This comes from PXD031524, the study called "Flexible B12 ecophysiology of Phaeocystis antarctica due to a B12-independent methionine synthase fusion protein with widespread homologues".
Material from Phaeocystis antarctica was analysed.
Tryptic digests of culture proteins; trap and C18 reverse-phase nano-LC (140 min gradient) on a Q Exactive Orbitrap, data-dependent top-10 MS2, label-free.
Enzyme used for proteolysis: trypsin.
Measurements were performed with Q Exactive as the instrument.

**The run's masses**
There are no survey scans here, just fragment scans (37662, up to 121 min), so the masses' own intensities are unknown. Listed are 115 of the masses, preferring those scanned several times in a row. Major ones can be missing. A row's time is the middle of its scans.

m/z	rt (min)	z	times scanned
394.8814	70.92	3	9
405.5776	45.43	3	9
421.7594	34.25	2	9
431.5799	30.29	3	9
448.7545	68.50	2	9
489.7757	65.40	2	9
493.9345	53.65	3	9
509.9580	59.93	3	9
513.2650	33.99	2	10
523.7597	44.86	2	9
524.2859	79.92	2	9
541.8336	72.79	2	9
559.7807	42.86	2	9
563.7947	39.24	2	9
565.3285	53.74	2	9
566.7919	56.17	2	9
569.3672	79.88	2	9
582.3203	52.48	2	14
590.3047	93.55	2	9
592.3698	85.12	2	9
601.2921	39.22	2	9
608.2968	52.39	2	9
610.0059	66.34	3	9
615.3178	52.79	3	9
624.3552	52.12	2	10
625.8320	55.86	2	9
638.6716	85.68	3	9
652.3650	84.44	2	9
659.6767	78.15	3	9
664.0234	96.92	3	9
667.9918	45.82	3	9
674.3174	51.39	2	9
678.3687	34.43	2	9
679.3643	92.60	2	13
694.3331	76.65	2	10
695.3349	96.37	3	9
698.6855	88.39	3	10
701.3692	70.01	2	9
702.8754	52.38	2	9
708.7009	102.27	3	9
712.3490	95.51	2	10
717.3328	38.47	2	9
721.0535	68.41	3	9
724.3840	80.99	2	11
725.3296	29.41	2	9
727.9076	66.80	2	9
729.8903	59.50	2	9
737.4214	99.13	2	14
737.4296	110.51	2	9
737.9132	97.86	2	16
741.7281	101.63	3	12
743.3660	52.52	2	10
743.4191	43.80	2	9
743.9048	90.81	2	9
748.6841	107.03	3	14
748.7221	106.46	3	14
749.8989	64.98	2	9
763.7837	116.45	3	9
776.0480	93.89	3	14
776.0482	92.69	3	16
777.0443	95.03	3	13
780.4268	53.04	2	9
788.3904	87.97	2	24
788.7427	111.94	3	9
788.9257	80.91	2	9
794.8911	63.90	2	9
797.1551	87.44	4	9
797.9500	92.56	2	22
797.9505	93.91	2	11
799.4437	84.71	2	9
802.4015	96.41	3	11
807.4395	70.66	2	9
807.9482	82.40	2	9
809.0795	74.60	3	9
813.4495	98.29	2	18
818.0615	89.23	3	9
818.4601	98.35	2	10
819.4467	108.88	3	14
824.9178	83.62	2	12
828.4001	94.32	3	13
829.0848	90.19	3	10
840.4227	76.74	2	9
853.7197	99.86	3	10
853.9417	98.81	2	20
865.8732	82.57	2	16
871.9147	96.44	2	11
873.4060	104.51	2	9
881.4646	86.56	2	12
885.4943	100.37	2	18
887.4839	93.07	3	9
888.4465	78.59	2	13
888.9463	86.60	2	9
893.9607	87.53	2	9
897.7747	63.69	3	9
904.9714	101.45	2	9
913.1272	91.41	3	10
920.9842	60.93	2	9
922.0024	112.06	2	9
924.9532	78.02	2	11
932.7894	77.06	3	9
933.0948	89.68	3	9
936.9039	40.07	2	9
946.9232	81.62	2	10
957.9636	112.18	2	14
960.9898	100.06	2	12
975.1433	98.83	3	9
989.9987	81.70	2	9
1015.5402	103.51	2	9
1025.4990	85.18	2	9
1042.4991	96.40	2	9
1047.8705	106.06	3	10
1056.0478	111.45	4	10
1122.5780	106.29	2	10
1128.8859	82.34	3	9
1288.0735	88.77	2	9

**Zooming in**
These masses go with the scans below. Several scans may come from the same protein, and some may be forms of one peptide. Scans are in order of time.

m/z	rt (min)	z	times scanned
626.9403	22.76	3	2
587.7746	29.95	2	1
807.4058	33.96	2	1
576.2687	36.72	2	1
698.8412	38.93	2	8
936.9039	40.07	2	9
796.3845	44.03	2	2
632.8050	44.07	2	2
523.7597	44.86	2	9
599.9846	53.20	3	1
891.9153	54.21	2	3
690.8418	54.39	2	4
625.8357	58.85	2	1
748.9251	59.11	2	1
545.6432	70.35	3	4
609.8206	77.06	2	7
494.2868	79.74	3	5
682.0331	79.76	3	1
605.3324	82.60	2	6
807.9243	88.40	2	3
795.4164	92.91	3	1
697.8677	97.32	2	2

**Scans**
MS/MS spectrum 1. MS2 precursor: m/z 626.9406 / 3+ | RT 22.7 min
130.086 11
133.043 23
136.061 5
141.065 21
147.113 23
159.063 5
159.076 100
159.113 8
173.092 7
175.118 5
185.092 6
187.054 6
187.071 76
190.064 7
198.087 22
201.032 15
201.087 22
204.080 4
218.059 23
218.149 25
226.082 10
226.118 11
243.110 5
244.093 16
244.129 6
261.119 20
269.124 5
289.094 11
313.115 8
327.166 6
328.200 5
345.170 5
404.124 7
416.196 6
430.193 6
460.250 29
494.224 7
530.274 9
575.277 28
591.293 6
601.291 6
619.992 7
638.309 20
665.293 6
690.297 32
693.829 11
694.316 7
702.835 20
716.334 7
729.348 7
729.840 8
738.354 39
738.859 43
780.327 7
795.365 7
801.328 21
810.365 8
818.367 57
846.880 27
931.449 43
Matches:
1) DAGC(+57.02)AETDKLQDDNQAK [highly likely, 90%]
Source protein: Uncharacterized protein (PANT1444_LOCUS19102, A0A7S0I0U9)
Fragment assignments: 130.086 (y1-NH3+), 133.043 (imm(C(cam))), 147.113 (y1+), 159.076 (a2+), 173.092 (internal-AE-CO), 187.071 (b2+), 190.064 (internal-GC(+57.02)-CO), 201.087 (internal-AE), 218.059 (internal-GC(+57.02)), 218.149 (y2+), 226.082 (b3-H2O+), 243.110 (internal-NQ), 244.093 (b3+), 244.129 (internal-DK), 289.094 (internal-AGC(+57.02)), 328.200 (y3-H2O+), 404.124 (b4+), 460.250 (y4+), 530.274 (y9++), 575.277 (y5+), 638.309 (y11++), 690.297 (y6+), 693.829 (y12-H2O++), 694.316 (y12-NH3++), 702.835 (y12++), 729.348 (y13-H2O++), 729.840 (y13-NH3++), 738.354 (y13++), 738.859 (y13++ iso1), 801.328 (y7-NH3+), 818.367 (y7+), 846.880 (y15++), 931.449 (y8+)

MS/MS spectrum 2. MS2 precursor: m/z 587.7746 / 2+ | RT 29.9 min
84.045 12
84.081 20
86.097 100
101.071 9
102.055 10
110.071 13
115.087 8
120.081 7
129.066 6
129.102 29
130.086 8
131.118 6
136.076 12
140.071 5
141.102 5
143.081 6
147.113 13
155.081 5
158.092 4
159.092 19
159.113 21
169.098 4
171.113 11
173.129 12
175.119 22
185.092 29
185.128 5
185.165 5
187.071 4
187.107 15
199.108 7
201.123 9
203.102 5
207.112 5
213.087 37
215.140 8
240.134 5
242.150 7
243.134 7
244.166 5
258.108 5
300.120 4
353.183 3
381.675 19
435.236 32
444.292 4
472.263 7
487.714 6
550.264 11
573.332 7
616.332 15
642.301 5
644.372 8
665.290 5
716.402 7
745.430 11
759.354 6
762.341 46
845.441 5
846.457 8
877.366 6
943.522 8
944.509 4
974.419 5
Matches:
1) LSPDPDDPYR [almost certain, 99%]
Source protein: UTP-monosaccharide-1-phosphate uridylyltransferase (PANT1444_LOCUS21792, A0A7S0I6A8)
Fragment assignments: 86.097 (imm(L/I)), 136.076 (imm(Y)), 158.092 (y1-NH3+), 173.129 (a2+), 175.119 (y1+), 201.123 (b2+), 300.120 (internal-SPD), 381.675 (y6++), 435.236 (y3+), 487.714 (y8++), 550.264 (y4+), 665.290 (y5+), 762.341 (y6+), 877.366 (y7+), 974.419 (y8+)

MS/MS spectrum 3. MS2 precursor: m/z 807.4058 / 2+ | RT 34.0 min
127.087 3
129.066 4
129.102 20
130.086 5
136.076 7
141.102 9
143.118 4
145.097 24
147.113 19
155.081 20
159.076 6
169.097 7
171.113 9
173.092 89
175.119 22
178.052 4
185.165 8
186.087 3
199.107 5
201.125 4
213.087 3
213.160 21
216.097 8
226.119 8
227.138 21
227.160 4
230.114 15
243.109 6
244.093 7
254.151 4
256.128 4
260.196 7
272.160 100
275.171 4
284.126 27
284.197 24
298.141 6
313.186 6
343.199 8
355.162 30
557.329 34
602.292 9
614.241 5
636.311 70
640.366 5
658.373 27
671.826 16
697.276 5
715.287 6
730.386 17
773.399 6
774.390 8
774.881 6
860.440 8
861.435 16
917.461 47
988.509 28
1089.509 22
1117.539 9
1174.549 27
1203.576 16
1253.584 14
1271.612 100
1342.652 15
Matches:
1) TAVAPGEAGSDTPAELK [almost certain, 99%]
Source protein: Thiopurine S-methyltransferase (PANT1444_LOCUS12765, A0A7S0HSR1)
Fragment assignments: 129.066 (internal-AG), 129.102 (y1-H2O+), 130.086 (y1-NH3+), 141.102 (internal-AP-CO), 143.118 (internal-AV-CO), 145.097 (a2+), 147.113 (y1+), 155.081 (b2-H2O+), 169.097 (internal-AP), 171.113 (internal-AV), 173.092 (b2+), 199.107 (internal-TP), 216.097 (internal-AGS), 226.119 (internal-APG), 254.151 (b3-H2O+), 260.196 (y2+), 272.160 (b3+), 284.126 (internal-PGE), 298.141 (internal-PAE), 343.199 (b4+), 355.162 (internal-APGE), 557.329 (y5+), 636.311 (y13++), 640.366 (y6-H2O+), 658.373 (y6+), 671.826 (y14++), 773.399 (y7+), 860.440 (y8+), 917.461 (y9+), 1117.539 (y11+), 1174.549 (y12+), 1271.612 (y13+), 1342.652 (y14+)

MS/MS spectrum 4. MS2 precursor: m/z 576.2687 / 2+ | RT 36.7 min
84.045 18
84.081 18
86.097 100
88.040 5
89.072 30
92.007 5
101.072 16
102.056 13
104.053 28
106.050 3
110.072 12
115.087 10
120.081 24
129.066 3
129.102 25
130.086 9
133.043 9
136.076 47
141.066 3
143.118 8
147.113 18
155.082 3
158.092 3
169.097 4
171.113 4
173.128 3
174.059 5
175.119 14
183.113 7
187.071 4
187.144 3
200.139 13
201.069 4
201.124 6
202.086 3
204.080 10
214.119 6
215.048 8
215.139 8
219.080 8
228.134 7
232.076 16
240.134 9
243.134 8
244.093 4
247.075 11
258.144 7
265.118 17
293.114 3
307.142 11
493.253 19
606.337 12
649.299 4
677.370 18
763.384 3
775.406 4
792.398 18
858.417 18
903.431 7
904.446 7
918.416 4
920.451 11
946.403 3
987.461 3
Matches:
1) AC(+57.02)QDALGNFR [almost certain, 99%]
Source protein: Uncharacterized protein (PANT1444_LOCUS19102, A0A7S0I0U9)
Fragment assignments: 84.045 (imm(Q-NH3)), 86.097 (imm(L/I)), 88.040 (imm(D)), 101.072 (imm(Q)), 120.081 (imm(F)), 133.043 (imm(C(cam))), 158.092 (y1-NH3+), 175.119 (y1+), 204.080 (a2+), 232.076 (b2+), 493.253 (y4+), 606.337 (y5+), 677.370 (y6+), 792.398 (y7+), 903.431 (y8-NH3+), 920.451 (y8+)

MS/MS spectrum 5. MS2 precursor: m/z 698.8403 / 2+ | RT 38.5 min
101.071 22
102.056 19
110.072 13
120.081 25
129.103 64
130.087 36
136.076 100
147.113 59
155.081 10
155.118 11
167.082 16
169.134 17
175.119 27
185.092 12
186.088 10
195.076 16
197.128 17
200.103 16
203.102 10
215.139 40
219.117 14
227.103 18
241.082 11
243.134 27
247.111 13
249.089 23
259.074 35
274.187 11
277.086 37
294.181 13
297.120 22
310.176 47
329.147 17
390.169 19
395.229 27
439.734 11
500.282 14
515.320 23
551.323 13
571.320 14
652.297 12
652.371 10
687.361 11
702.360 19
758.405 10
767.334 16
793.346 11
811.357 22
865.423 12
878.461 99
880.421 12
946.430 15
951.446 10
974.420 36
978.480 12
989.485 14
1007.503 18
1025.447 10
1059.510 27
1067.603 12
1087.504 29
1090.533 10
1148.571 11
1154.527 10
Matches:
1) IEM(+15.99)EPETGVTFK [almost certain, 99%]
Source protein: ATPase AAA-type core domain-containing protein (PANT1444_LOCUS8047, A0A7S0EGD0)
Fragment assignments: 102.056 (imm(E)), 120.081 (imm(F)), 129.103 (y1-H2O+), 130.087 (y1-NH3+), 147.113 (y1+), 215.139 (a2+), 243.134 (b2+), 294.181 (y2+), 390.169 (b3+), 395.229 (y3+), 439.734 (y8++), 551.323 (y5+), 652.371 (y6+), 878.461 (y8+), 989.485 (y9-H2O+), 1007.503 (y9+)

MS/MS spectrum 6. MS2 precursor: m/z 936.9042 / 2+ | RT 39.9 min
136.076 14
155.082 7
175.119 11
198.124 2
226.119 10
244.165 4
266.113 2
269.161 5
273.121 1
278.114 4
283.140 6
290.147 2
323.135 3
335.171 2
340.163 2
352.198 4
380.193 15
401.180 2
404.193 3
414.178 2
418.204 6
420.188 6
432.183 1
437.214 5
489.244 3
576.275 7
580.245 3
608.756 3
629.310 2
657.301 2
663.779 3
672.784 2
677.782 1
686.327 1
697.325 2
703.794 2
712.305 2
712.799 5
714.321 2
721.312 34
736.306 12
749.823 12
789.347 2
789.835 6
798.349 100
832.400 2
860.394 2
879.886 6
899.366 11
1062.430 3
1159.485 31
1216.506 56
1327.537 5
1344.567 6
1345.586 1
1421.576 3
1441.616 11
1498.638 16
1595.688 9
Matches: not identified

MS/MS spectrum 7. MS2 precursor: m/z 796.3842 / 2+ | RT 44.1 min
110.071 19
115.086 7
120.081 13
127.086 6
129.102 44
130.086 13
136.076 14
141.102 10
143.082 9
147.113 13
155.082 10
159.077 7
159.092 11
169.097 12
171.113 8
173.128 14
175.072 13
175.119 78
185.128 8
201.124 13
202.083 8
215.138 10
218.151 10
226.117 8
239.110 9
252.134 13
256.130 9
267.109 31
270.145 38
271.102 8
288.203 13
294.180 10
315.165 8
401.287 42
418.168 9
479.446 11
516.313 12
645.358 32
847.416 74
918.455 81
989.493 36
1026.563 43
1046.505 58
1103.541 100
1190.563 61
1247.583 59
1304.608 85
Matches:
1) SSLGGSGGAASDEDILR [almost certain, 99%]
Source protein: Calponin-homology (CH) domain-containing protein (PANT1444_LOCUS2998, A0A7S0E3S0)
Fragment assignments: 115.086 (internal-AA-CO), 143.082 (internal-AA), 159.077 (internal-AS), 171.113 (internal-LG), 173.128 (internal-SL-CO), 175.072 (b2+), 175.119 (y1+), 201.124 (internal-SL), 202.083 (internal-GGS), 270.145 (b3-H2O+), 288.203 (y2+), 315.165 (internal-SLGG), 401.287 (y3+), 516.313 (y4+), 645.358 (y5+), 847.416 (y7+), 918.455 (y8+), 989.493 (y9+), 1046.505 (y10+), 1103.541 (y11+), 1190.563 (y12+), 1247.583 (y13+), 1304.608 (y14+)

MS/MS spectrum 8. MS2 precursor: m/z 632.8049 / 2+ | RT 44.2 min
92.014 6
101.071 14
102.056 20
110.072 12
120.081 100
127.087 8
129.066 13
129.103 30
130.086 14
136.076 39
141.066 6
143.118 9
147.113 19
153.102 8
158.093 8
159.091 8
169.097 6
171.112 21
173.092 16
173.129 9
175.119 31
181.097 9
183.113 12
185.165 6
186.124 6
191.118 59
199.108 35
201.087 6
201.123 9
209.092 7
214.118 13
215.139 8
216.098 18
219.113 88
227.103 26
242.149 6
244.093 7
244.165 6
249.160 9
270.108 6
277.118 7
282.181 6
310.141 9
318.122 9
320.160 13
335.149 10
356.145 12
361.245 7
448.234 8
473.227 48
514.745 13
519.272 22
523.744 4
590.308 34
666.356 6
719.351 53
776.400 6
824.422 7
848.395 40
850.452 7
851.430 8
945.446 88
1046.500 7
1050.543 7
Matches:
1) FATPEEAALC(+57.02)R [almost certain, 99%]
Source protein: AP2/ERF domain-containing protein (PANT1444_LOCUS14743, A0A7S0HSM6)
Fragment assignments: 102.056 (imm(E)), 120.081 (imm(F)), 158.093 (y1-NH3+), 171.112 (internal-TP-CO), 173.092 (internal-AT), 175.119 (y1+), 181.097 (internal-TP-H2O), 191.118 (a2+), 199.108 (internal-TP), 201.087 (internal-EA), 209.092 (internal-PE-H2O), 219.113 (b2+), 227.103 (internal-PE), 318.122 (y2-NH3+), 320.160 (b3+), 335.149 (y2+), 356.145 (internal-PEE), 448.234 (y3+), 473.227 (y8++), 514.745 (y9-H2O++), 519.272 (y4+), 590.308 (y5+), 719.351 (y6+), 848.395 (y7+), 945.446 (y8+), 1046.500 (y9+)

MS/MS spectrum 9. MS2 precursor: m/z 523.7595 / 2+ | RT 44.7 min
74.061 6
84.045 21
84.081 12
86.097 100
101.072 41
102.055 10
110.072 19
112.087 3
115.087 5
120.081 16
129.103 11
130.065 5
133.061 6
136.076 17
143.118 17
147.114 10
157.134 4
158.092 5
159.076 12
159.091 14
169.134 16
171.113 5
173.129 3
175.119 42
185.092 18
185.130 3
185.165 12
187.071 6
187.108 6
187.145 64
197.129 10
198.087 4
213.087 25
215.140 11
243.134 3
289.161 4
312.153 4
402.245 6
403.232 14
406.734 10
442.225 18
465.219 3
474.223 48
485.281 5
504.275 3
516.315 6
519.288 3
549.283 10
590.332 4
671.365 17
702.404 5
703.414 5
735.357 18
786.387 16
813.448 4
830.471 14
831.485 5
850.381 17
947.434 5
Matches: unknown

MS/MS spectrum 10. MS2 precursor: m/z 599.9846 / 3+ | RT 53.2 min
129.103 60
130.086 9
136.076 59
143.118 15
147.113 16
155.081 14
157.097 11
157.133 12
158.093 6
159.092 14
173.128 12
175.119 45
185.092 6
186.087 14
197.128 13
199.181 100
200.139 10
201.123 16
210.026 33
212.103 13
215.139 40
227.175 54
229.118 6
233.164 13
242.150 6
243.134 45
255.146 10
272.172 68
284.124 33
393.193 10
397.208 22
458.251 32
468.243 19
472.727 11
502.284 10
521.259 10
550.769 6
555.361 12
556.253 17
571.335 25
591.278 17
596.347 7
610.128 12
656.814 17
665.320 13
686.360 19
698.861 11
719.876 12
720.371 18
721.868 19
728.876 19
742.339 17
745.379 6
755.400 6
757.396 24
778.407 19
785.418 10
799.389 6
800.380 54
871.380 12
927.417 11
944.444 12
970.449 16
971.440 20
Matches:
1) LELLQTGVPEEERER [highly likely, 90%]
Source protein: Activator of Hsp90 ATPase AHSA1-like N-terminal domain-containing protein (PANT1444_LOCUS9273, A0A7S0EJJ1)
Fragment assignments: 158.093 (y1-NH3+), 175.119 (y1+), 215.139 (a2+), 243.134 (b2+), 472.727 (y7++), 550.769 (y9++), 656.814 (y11-NH3++), 665.320 (y11++), 721.868 (y12++), 778.407 (y13++), 927.417 (y7-NH3+), 944.444 (y7+)

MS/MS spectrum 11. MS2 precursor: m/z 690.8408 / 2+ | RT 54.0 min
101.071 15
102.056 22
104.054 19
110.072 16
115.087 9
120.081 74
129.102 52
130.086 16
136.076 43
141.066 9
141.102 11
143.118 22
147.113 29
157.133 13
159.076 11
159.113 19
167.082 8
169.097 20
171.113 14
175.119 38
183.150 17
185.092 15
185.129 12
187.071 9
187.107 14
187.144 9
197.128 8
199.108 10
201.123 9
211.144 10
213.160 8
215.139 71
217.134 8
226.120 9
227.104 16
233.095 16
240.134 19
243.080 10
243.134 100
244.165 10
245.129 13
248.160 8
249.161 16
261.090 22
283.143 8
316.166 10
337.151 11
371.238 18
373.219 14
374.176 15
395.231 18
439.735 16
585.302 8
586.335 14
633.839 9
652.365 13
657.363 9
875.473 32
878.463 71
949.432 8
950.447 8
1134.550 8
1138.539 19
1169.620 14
Relative to scan 5, the neutral mass is about 16.00 Da lighter. The peaks in common include that scan's b2+, y1+, y3+, y6+, y8+ and y8++. Moved by the same mass: that scan's b3+ to 374.176.
Matches:
1) IEMEPETGVTFK [almost certain, 99%]
Source protein: ATPase AAA-type core domain-containing protein (PANT1444_LOCUS8047, A0A7S0EGD0)
Fragment assignments: 102.056 (imm(E)), 104.054 (imm(M)), 120.081 (imm(F)), 129.102 (y1-H2O+), 130.086 (y1-NH3+), 147.113 (y1+), 215.139 (a2+), 243.134 (b2+), 374.176 (b3+), 395.231 (y3+), 439.735 (y8++), 652.365 (y6+), 878.463 (y8+), 1138.539 (y10+)

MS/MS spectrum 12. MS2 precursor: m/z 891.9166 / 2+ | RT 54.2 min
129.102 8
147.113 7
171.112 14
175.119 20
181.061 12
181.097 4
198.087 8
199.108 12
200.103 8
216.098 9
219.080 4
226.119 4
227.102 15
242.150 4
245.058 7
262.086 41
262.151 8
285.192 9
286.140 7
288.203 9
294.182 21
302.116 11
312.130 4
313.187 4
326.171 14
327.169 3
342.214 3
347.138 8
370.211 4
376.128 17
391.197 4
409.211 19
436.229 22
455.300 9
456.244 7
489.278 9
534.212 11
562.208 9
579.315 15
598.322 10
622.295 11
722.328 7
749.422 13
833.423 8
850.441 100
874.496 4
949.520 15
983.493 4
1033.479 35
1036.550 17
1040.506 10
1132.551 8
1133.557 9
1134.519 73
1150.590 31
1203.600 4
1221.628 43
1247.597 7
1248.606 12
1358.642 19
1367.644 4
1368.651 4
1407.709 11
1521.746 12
Matches:
1) NM(+15.99)NWANSVPTYQVSR [almost certain, 99%]
Source protein: 2-oxoacid dehydrogenase acyltransferase catalytic domain-containing protein (PANT1444_LOCUS6240, A0A7S0ECH2)
Fragment assignments: 171.112 (internal-PT-CO), 175.119 (y1+), 181.097 (internal-PT-H2O), 198.087 (b2-CH4SO+), 199.108 (internal-PT), 245.058 (b2-NH3+), 262.086 (b2+), 262.151 (y2+), 312.130 (b3-CH4SO+), 376.128 (b3+), 391.197 (internal-YQV), 489.278 (y4+), 534.212 (a4+), 562.208 (b4+), 833.423 (y7-NH3+), 850.441 (y7+), 1036.550 (y9+), 1133.557 (y10-NH3+), 1150.590 (y10+), 1221.628 (y11+), 1407.709 (y12+), 1521.746 (y13+)

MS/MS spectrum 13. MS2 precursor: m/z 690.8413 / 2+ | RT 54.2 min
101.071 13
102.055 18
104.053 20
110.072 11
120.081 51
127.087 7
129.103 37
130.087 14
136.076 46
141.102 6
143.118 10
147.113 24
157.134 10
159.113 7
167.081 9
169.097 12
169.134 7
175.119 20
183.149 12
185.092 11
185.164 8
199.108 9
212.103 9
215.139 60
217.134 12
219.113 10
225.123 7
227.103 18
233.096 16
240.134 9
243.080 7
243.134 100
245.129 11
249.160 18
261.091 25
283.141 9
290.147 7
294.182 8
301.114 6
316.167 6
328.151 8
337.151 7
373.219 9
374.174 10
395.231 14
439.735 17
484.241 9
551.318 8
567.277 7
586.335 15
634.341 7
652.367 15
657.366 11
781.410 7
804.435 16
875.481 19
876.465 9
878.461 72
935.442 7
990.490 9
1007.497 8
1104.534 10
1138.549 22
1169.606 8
Same precursor as scan 11 and at about the same time. Shared peaks include that scan's b2+, b3+, y1+, y3+, y6+, y8+, y8++ and y10+.
Matches:
1) IEMEPETGVTFK [almost certain, 99%]
Source protein: ATPase AAA-type core domain-containing protein (PANT1444_LOCUS8047, A0A7S0EGD0)
Fragment assignments: 102.055 (imm(E)), 104.053 (imm(M)), 120.081 (imm(F)), 129.103 (y1-H2O+), 130.087 (y1-NH3+), 147.113 (y1+), 199.108 (internal-EP-CO), 215.139 (a2+), 225.123 (b2-H2O+), 227.103 (internal-EP), 233.096 (internal-EM-CO), 243.080 (internal-EM-H2O), 243.134 (b2+), 261.091 (internal-EM), 294.182 (y2+), 328.151 (internal-PET), 374.174 (b3+), 395.231 (y3+), 439.735 (y8++), 484.241 (internal-PETGV), 551.318 (y5+), 652.367 (y6+), 781.410 (y7+), 878.461 (y8+), 1007.497 (y9+), 1138.549 (y10+)

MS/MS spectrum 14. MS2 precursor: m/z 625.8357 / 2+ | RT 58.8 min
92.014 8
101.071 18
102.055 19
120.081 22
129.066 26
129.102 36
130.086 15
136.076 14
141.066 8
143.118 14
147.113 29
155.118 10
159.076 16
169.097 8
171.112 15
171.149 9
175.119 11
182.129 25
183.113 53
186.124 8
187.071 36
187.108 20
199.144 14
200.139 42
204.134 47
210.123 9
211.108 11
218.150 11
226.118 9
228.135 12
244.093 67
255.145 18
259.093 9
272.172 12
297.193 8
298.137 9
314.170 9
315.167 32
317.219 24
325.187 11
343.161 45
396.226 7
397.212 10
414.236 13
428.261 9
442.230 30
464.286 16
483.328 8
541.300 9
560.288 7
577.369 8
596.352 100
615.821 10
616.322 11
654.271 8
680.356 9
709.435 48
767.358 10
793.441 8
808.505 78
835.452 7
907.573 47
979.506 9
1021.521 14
Matches:
1) IGTGELDALYAK [highly likely, 90%]
Source protein: 2-oxoacid dehydrogenase acyltransferase catalytic domain-containing protein (PANT1444_LOCUS6240, A0A7S0ECH2)
Fragment assignments: 102.055 (imm(E)), 129.102 (y1-H2O+), 130.086 (y1-NH3+), 136.076 (imm(Y)), 143.118 (a2+), 147.113 (y1+), 171.112 (b2+), 200.139 (y2-H2O+), 218.150 (y2+), 560.288 (y11-H2O++), 680.356 (y6+), 793.441 (y7+), 979.506 (y9+)
Likely co-fragmented peptide: QVGEEELFLGK, 2+, precursor 624.83. Ions: 204.134 (y2+), 228.135 (b2+), 317.219 (y3+), 464.286 (y4+), 577.369 (y5+), 835.452 (y7+), 1021.521 (y9+)

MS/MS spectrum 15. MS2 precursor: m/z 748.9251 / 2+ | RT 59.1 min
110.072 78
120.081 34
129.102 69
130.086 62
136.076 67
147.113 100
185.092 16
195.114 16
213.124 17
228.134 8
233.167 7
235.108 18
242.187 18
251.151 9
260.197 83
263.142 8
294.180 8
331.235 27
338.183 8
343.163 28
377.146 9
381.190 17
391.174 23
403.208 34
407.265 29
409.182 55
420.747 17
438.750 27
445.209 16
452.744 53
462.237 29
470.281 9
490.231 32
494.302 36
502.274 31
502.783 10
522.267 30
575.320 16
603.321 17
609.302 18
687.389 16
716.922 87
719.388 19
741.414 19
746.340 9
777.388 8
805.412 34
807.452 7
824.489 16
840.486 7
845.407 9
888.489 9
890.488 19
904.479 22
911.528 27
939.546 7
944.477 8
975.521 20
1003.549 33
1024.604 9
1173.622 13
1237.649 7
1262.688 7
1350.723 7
Matches: none found

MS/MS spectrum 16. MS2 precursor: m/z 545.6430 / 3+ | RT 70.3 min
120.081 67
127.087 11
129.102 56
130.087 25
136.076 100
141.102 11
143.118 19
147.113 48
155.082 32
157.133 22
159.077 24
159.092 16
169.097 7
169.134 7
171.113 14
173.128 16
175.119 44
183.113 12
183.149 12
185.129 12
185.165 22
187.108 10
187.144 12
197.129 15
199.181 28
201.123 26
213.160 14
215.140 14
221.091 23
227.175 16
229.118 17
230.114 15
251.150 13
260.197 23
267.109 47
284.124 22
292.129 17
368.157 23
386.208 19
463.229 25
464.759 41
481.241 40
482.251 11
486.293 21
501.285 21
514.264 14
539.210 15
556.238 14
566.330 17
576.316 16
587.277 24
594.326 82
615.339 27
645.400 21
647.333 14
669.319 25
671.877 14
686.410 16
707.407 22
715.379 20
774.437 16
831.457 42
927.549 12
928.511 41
Matches:
1) HETLLLPGESANLIK [almost certain, 99%]
Source protein: ATPase AAA-type core domain-containing protein (PANT1444_LOCUS8047, A0A7S0EGD0)
Fragment assignments: 129.102 (y1-H2O+), 130.087 (y1-NH3+), 147.113 (y1+), 187.144 (y3++), 260.197 (y2+), 267.109 (b2+), 284.124 (internal-PGE), 368.157 (b3+), 463.229 (b4-H2O+), 464.759 (y9++), 481.241 (b4+), 556.238 (internal-PGESAN), 566.330 (a5+), 576.316 (b5-H2O+), 594.326 (b5+), 645.400 (y6+), 707.407 (b6+), 774.437 (y7+), 831.457 (y8+), 928.511 (y9+)

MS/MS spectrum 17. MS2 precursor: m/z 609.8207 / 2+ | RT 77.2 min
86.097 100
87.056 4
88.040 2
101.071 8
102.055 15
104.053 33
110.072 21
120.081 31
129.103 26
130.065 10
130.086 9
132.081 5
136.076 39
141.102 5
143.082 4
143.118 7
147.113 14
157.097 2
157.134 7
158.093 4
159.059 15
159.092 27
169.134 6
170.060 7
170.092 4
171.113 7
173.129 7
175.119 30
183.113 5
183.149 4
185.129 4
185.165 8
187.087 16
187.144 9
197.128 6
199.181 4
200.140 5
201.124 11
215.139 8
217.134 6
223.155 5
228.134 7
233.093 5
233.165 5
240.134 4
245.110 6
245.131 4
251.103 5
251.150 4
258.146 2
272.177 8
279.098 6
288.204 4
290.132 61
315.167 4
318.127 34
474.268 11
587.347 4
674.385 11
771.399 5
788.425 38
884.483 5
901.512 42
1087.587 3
Matches:
1) MWINSLGIER [almost certain, 99%]
Source protein: Calponin-homology (CH) domain-containing protein (PANT1444_LOCUS2998, A0A7S0E3S0)
Fragment assignments: 86.097 (imm(L/I)), 87.056 (imm(N)), 102.055 (imm(E)), 104.053 (imm(M)), 143.118 (internal-LG-CO), 158.093 (y1-NH3+), 159.092 (imm(W)), 171.113 (internal-LG), 173.129 (internal-SL-CO), 175.119 (y1+), 183.113 (internal-SL-H2O), 200.140 (internal-IN-CO), 201.124 (internal-SL), 228.134 (internal-IN), 240.134 (internal-SLG-H2O), 258.146 (internal-SLG), 290.132 (a2+), 315.167 (internal-INS), 318.127 (b2+), 474.268 (y4+), 587.347 (y5+), 674.385 (y6+), 771.399 (y7-NH3+), 788.425 (y7+), 884.483 (y8-NH3+), 901.512 (y8+), 1087.587 (y9+)

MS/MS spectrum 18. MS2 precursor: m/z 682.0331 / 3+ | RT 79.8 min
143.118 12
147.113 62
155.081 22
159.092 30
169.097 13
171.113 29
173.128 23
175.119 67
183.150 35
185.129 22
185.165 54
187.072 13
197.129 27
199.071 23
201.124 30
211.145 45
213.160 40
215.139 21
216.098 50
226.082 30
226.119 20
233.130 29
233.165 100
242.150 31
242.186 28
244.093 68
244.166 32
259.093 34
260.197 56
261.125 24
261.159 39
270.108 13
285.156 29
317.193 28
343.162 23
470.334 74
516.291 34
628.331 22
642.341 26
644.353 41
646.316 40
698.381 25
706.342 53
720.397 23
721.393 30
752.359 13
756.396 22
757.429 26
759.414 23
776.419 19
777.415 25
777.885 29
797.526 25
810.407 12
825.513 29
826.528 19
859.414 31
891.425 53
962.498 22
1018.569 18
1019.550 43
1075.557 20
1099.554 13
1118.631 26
Matches:
1) IVAGGTAGAIASAIANPSDLM(+15.99)K [highly likely, 90%]
Source protein: Mitochondrial carrier protein (PANT1444_LOCUS14358, A0A7S0HS83)
Fragment assignments: 147.113 (y1+), 185.165 (a2+), 213.160 (b2+), 642.341 (y6-CH4SO+), 698.381 (b9+), 706.342 (y6+), 891.425 (y8+), 1075.557 (y10+)

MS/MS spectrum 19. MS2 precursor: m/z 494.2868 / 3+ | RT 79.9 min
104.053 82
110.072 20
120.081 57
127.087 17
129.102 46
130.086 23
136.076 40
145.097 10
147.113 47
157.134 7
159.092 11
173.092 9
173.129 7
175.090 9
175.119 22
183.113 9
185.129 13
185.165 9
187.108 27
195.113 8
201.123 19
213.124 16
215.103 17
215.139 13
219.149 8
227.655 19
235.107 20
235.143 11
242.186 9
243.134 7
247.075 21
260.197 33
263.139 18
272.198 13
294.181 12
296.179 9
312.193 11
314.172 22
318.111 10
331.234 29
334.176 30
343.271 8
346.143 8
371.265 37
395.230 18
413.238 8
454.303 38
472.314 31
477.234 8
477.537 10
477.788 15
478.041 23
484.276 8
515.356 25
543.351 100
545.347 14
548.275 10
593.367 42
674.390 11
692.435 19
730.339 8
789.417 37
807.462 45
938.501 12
Matches:
1) K(+42.05)TVTAMDVVYALK [highly likely, 85%]
Source protein: Histone H4 (PANT1444_LOCUS17313, A0A7S0NAG5)
Fragment assignments: 104.053 (imm(M)), 129.102 (y1-H2O+), 130.086 (y1-NH3+), 136.076 (imm(Y)), 145.097 (internal-TA-CO), 147.113 (y1+), 157.134 (internal-AL-CO), 173.092 (internal-TA), 173.129 (internal-TV-CO), 183.113 (internal-TV-H2O), 185.129 (internal-AL), 187.108 (internal-DV-CO), 201.123 (internal-TV), 215.103 (internal-DV), 227.655 (b4-H2O++), 235.107 (internal-YA), 235.143 (internal-VY-CO), 242.186 (y2-H2O+), 247.075 (internal-MD), 260.197 (y2+), 263.139 (internal-VY), 272.198 (b2+), 314.172 (internal-DVV), 318.111 (internal-AMD), 331.234 (y3+), 334.176 (internal-VYA), 343.271 (a3+), 346.143 (internal-MDV), 371.265 (b3+), 395.230 (y7-H2O++), 454.303 (b4-H2O+), 472.314 (b4+), 477.234 (internal-DVVY), 515.356 (a5+), 543.351 (b5+), 593.367 (y5+), 674.390 (b6+), 692.435 (y6+), 789.417 (b7+), 807.462 (y7+), 938.501 (y8+)

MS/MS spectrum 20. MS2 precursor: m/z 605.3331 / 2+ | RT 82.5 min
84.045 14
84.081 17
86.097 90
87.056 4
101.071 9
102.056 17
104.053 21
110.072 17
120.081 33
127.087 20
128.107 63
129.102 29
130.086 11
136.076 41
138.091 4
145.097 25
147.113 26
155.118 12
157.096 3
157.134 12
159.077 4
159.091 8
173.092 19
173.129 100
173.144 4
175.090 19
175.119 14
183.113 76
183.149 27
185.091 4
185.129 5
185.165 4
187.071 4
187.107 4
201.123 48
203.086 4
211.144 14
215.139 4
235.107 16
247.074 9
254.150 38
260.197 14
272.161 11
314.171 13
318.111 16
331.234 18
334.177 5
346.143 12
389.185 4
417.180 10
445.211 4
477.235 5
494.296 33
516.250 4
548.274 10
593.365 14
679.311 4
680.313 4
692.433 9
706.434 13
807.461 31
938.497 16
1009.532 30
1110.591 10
Against scan 19, the neutral mass is about 271.19 Da lighter. Shared peaks include that scan's y1+, y2+, y3+, y5+, y6+, y7+ and y8+. Shifted by that mass: scan 19's b4+ to 201.123 (b2+ here), b5+ to 272.161 (b3+ here).
Matches:
1) VTAMDVVYALK [almost certain, 99%]
Source protein: Histone H4 (PANT1444_LOCUS17313, A0A7S0NAG5)
Fragment assignments: 84.081 (imm(K-NH3)), 86.097 (imm(L/I)), 104.053 (imm(M)), 129.102 (y1-H2O+), 130.086 (y1-NH3+), 136.076 (imm(Y)), 145.097 (internal-TA-CO), 147.113 (y1+), 157.134 (internal-AL-CO), 173.092 (internal-TA), 173.129 (a2+), 175.090 (internal-AM-CO), 183.113 (b2-H2O+), 185.129 (internal-AL), 201.123 (b2+), 203.086 (internal-AM), 235.107 (internal-YA), 247.074 (internal-MD), 254.150 (b3-H2O+), 260.197 (y2+), 272.161 (b3+), 314.171 (internal-DVV), 318.111 (internal-AMD), 331.234 (y3+), 334.177 (internal-VYA), 346.143 (internal-MDV), 417.180 (internal-AMDV), 445.211 (internal-MDVV), 477.235 (internal-DVVY), 494.296 (y4+), 593.365 (y5+), 692.433 (y6+), 807.461 (y7+), 938.497 (y8+), 1009.532 (y9+), 1110.591 (y10+)

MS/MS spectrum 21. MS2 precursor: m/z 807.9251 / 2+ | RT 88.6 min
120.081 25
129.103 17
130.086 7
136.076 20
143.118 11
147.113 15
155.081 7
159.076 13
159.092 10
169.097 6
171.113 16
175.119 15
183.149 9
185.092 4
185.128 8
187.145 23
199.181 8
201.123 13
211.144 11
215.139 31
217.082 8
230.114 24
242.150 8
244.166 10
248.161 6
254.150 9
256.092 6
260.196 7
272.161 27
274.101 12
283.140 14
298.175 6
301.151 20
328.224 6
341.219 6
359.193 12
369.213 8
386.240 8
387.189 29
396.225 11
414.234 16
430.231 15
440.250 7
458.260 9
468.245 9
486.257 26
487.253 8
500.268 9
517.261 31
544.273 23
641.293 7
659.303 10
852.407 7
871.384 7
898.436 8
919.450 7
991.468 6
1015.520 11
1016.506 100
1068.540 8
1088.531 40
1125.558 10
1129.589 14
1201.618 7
Matches:
1) SAAALLPWVEEETAK [almost certain, 99%]
Source protein: Uncharacterized protein (PANT1444_LOCUS19102, A0A7S0I0U9)
Fragment assignments: 129.103 (y1-H2O+), 130.086 (y1-NH3+), 147.113 (y1+), 159.076 (b2+), 159.092 (imm(W)), 201.123 (y2-NH3+), 230.114 (b3+), 283.140 (b4-H2O+), 301.151 (b4+), 386.240 (a5+), 396.225 (b5-H2O+), 414.234 (b5+), 430.231 (y4-H2O+), 641.293 (internal-PWVEE), 991.468 (y8+), 1088.531 (y9+), 1201.618 (y10+)
Likely co-fragmented peptide: TLLYGGIFAYPGDTK, 2+, precursor 808.42. Ions: 215.139 (b2+), 248.161 (y2+), 328.224 (b3+), 517.261 (y5+), 898.436 (y8+), 1068.540 (y10+), 1125.558 (y11+)

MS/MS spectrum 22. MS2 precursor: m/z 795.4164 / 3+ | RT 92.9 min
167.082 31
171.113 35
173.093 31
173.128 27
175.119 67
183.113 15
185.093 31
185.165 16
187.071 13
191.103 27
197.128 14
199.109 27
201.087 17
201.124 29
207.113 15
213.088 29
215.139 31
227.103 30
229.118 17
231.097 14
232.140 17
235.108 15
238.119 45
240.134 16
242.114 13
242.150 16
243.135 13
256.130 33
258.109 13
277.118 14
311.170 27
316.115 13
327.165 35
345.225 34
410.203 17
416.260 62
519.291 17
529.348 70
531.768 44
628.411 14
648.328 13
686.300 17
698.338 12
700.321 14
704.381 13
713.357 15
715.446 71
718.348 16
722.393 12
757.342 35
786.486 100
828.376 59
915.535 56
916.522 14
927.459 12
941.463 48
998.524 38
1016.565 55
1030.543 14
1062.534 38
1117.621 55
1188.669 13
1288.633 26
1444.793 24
Matches:
1) AAEGEEVAALPSAATTEASVLALGR [almost certain, 99%]
Source protein: Aspartate/glutamate/uridylate kinase domain-containing protein (PANT1444_LOCUS11974, A0A7S0EQS7)
Fragment assignments: 167.082 (internal-PS-H2O), 171.113 (internal-VA), 173.093 (internal-AT), 175.119 (y1+), 185.093 (internal-PS), 187.071 (internal-EG), 201.087 (internal-AE), 201.124 (internal-EV-CO), 213.088 (internal-TE-H2O), 229.118 (internal-EV), 231.097 (internal-TE), 232.140 (y2+), 238.119 (internal-PSA-H2O), 242.150 (internal-VAA), 256.130 (internal-PSA), 258.109 (internal-AEG), 316.115 (internal-EGE), 327.165 (internal-PSAA), 345.225 (y3+), 416.260 (y4+), 529.348 (y5+), 628.411 (y6+), 686.300 (b7+), 715.446 (y7+), 722.393 (y15++), 757.342 (b8+), 786.486 (y8+), 828.376 (b9+), 915.535 (y9+), 941.463 (b10+), 1016.565 (y10+), 1117.621 (y11+), 1188.669 (y12+)

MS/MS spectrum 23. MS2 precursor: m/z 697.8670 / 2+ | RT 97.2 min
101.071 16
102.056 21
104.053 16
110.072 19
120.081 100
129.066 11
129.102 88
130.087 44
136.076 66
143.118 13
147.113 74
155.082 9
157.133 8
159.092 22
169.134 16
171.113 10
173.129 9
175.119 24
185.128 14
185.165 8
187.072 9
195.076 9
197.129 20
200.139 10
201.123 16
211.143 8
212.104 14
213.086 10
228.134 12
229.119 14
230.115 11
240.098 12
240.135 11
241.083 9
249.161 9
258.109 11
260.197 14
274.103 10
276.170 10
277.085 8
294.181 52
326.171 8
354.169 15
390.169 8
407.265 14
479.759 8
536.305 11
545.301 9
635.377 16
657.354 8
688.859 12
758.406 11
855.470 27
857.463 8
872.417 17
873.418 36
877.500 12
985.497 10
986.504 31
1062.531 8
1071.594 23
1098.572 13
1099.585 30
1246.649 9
Matches:
1) QELM(+15.99)EIVEFLK [almost certain, 99%]
Source protein: ATPase AAA-type core domain-containing protein (PANT1444_LOCUS8047, A0A7S0EGD0)
Fragment assignments: 101.071 (a1+), 102.056 (imm(E)), 104.053 (imm(M)), 120.081 (imm(F)), 129.102 (y1-H2O+), 130.087 (y1-NH3+), 147.113 (y1+), 230.115 (a2+), 240.098 (b2-H2O+), 241.083 (b2-NH3+), 258.109 (b2+), 260.197 (y2+), 354.169 (b3-NH3+), 390.169 (internal-ELM(+15.99)), 407.265 (y3+), 536.305 (y4+), 635.377 (y5+), 688.859 (prec-H2O++), 877.500 (y7+)

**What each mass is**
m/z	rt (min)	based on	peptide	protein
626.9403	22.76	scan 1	DAGC(+57.02)AETDKLQDDNQAK	Uncharacterized protein (A0A7S0I0U9)
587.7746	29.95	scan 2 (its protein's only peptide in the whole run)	LSPDPDDPYR	UTP-monosaccharide-1-phosphate uridylyltransferase (A0A7S0I6A8) (rests on one peptide)
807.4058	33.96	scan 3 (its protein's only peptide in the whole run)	TAVAPGEAGSDTPAELK	Thiopurine S-methyltransferase (A0A7S0HSR1) (rests on one peptide)
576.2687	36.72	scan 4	AC(+57.02)QDALGNFR	Uncharacterized protein (A0A7S0I0U9)
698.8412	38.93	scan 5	IEM(+15.99)EPETGVTFK	ATPase AAA-type core domain-containing protein (A0A7S0EGD0)
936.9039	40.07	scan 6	unassigned	-
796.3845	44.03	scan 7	SSLGGSGGAASDEDILR	Calponin-homology (CH) domain-containing protein (A0A7S0E3S0)
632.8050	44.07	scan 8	FATPEEAALC(+57.02)R	AP2/ERF domain-containing protein (A0A7S0HSM6)
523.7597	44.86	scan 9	unassigned	-
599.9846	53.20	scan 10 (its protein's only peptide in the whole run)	LELLQTGVPEEERER	Activator of Hsp90 ATPase AHSA1-like N-terminal domain-containing protein (A0A7S0EJJ1) (rests on one peptide)
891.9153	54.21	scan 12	NM(+15.99)NWANSVPTYQVSR	2-oxoacid dehydrogenase acyltransferase catalytic domain-containing protein (A0A7S0ECH2)
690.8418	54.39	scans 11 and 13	IEMEPETGVTFK	ATPase AAA-type core domain-containing protein (A0A7S0EGD0)
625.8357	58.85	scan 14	IGTGELDALYAK	2-oxoacid dehydrogenase acyltransferase catalytic domain-containing protein (A0A7S0ECH2)
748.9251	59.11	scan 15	unassigned	-
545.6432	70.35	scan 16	HETLLLPGESANLIK	ATPase AAA-type core domain-containing protein (A0A7S0EGD0)
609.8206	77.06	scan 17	MWINSLGIER	Calponin-homology (CH) domain-containing protein (A0A7S0E3S0)
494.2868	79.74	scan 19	K(+42.05)TVTAMDVVYALK	Histone H4 (A0A7S0NAG5)
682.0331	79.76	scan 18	IVAGGTAGAIASAIANPSDLM(+15.99)K	Mitochondrial carrier protein (A0A7S0HS83)
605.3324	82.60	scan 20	VTAMDVVYALK	Histone H4 (A0A7S0NAG5)
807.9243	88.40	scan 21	SAAALLPWVEEETAK	Uncharacterized protein (A0A7S0I0U9)
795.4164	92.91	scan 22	AAEGEEVAALPSAATTEASVLALGR	Aspartate/glutamate/uridylate kinase domain-containing protein (A0A7S0EQS7)
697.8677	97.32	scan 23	QELM(+15.99)EIVEFLK	ATPase AAA-type core domain-containing protein (A0A7S0EGD0)

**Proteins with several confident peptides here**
- Scans 1, 4 and 21: 3 peptides of Uncharacterized protein (PANT1444_LOCUS19102, A0A7S0I0U9). These scans cover residues 15-24, 92-108 and 266-280 of its 1040 residues.
- Scans 5, 11, 13, 16 and 23: 3 peptides of ATPase AAA-type core domain-containing protein (PANT1444_LOCUS8047, A0A7S0EGD0). These scans cover residues 126-140, 212-223 and 233-243 of its 291 residues.
- Scans 7 and 17: 2 peptides of Calponin-homology (CH) domain-containing protein (PANT1444_LOCUS2998, A0A7S0E3S0). These scans cover residues 214-223 and 321-337 of its 444 residues.
- Scans 12 and 14: 2 peptides of 2-oxoacid dehydrogenase acyltransferase catalytic domain-containing protein (PANT1444_LOCUS6240, A0A7S0ECH2). These scans cover residues 43-57 and 59-70 of its 249 residues.
- Scans 19 and 20: 2 peptides of Histone H4 (PANT1444_LOCUS17313, A0A7S0NAG5). These scans cover residues 80-92 of its 103 residues.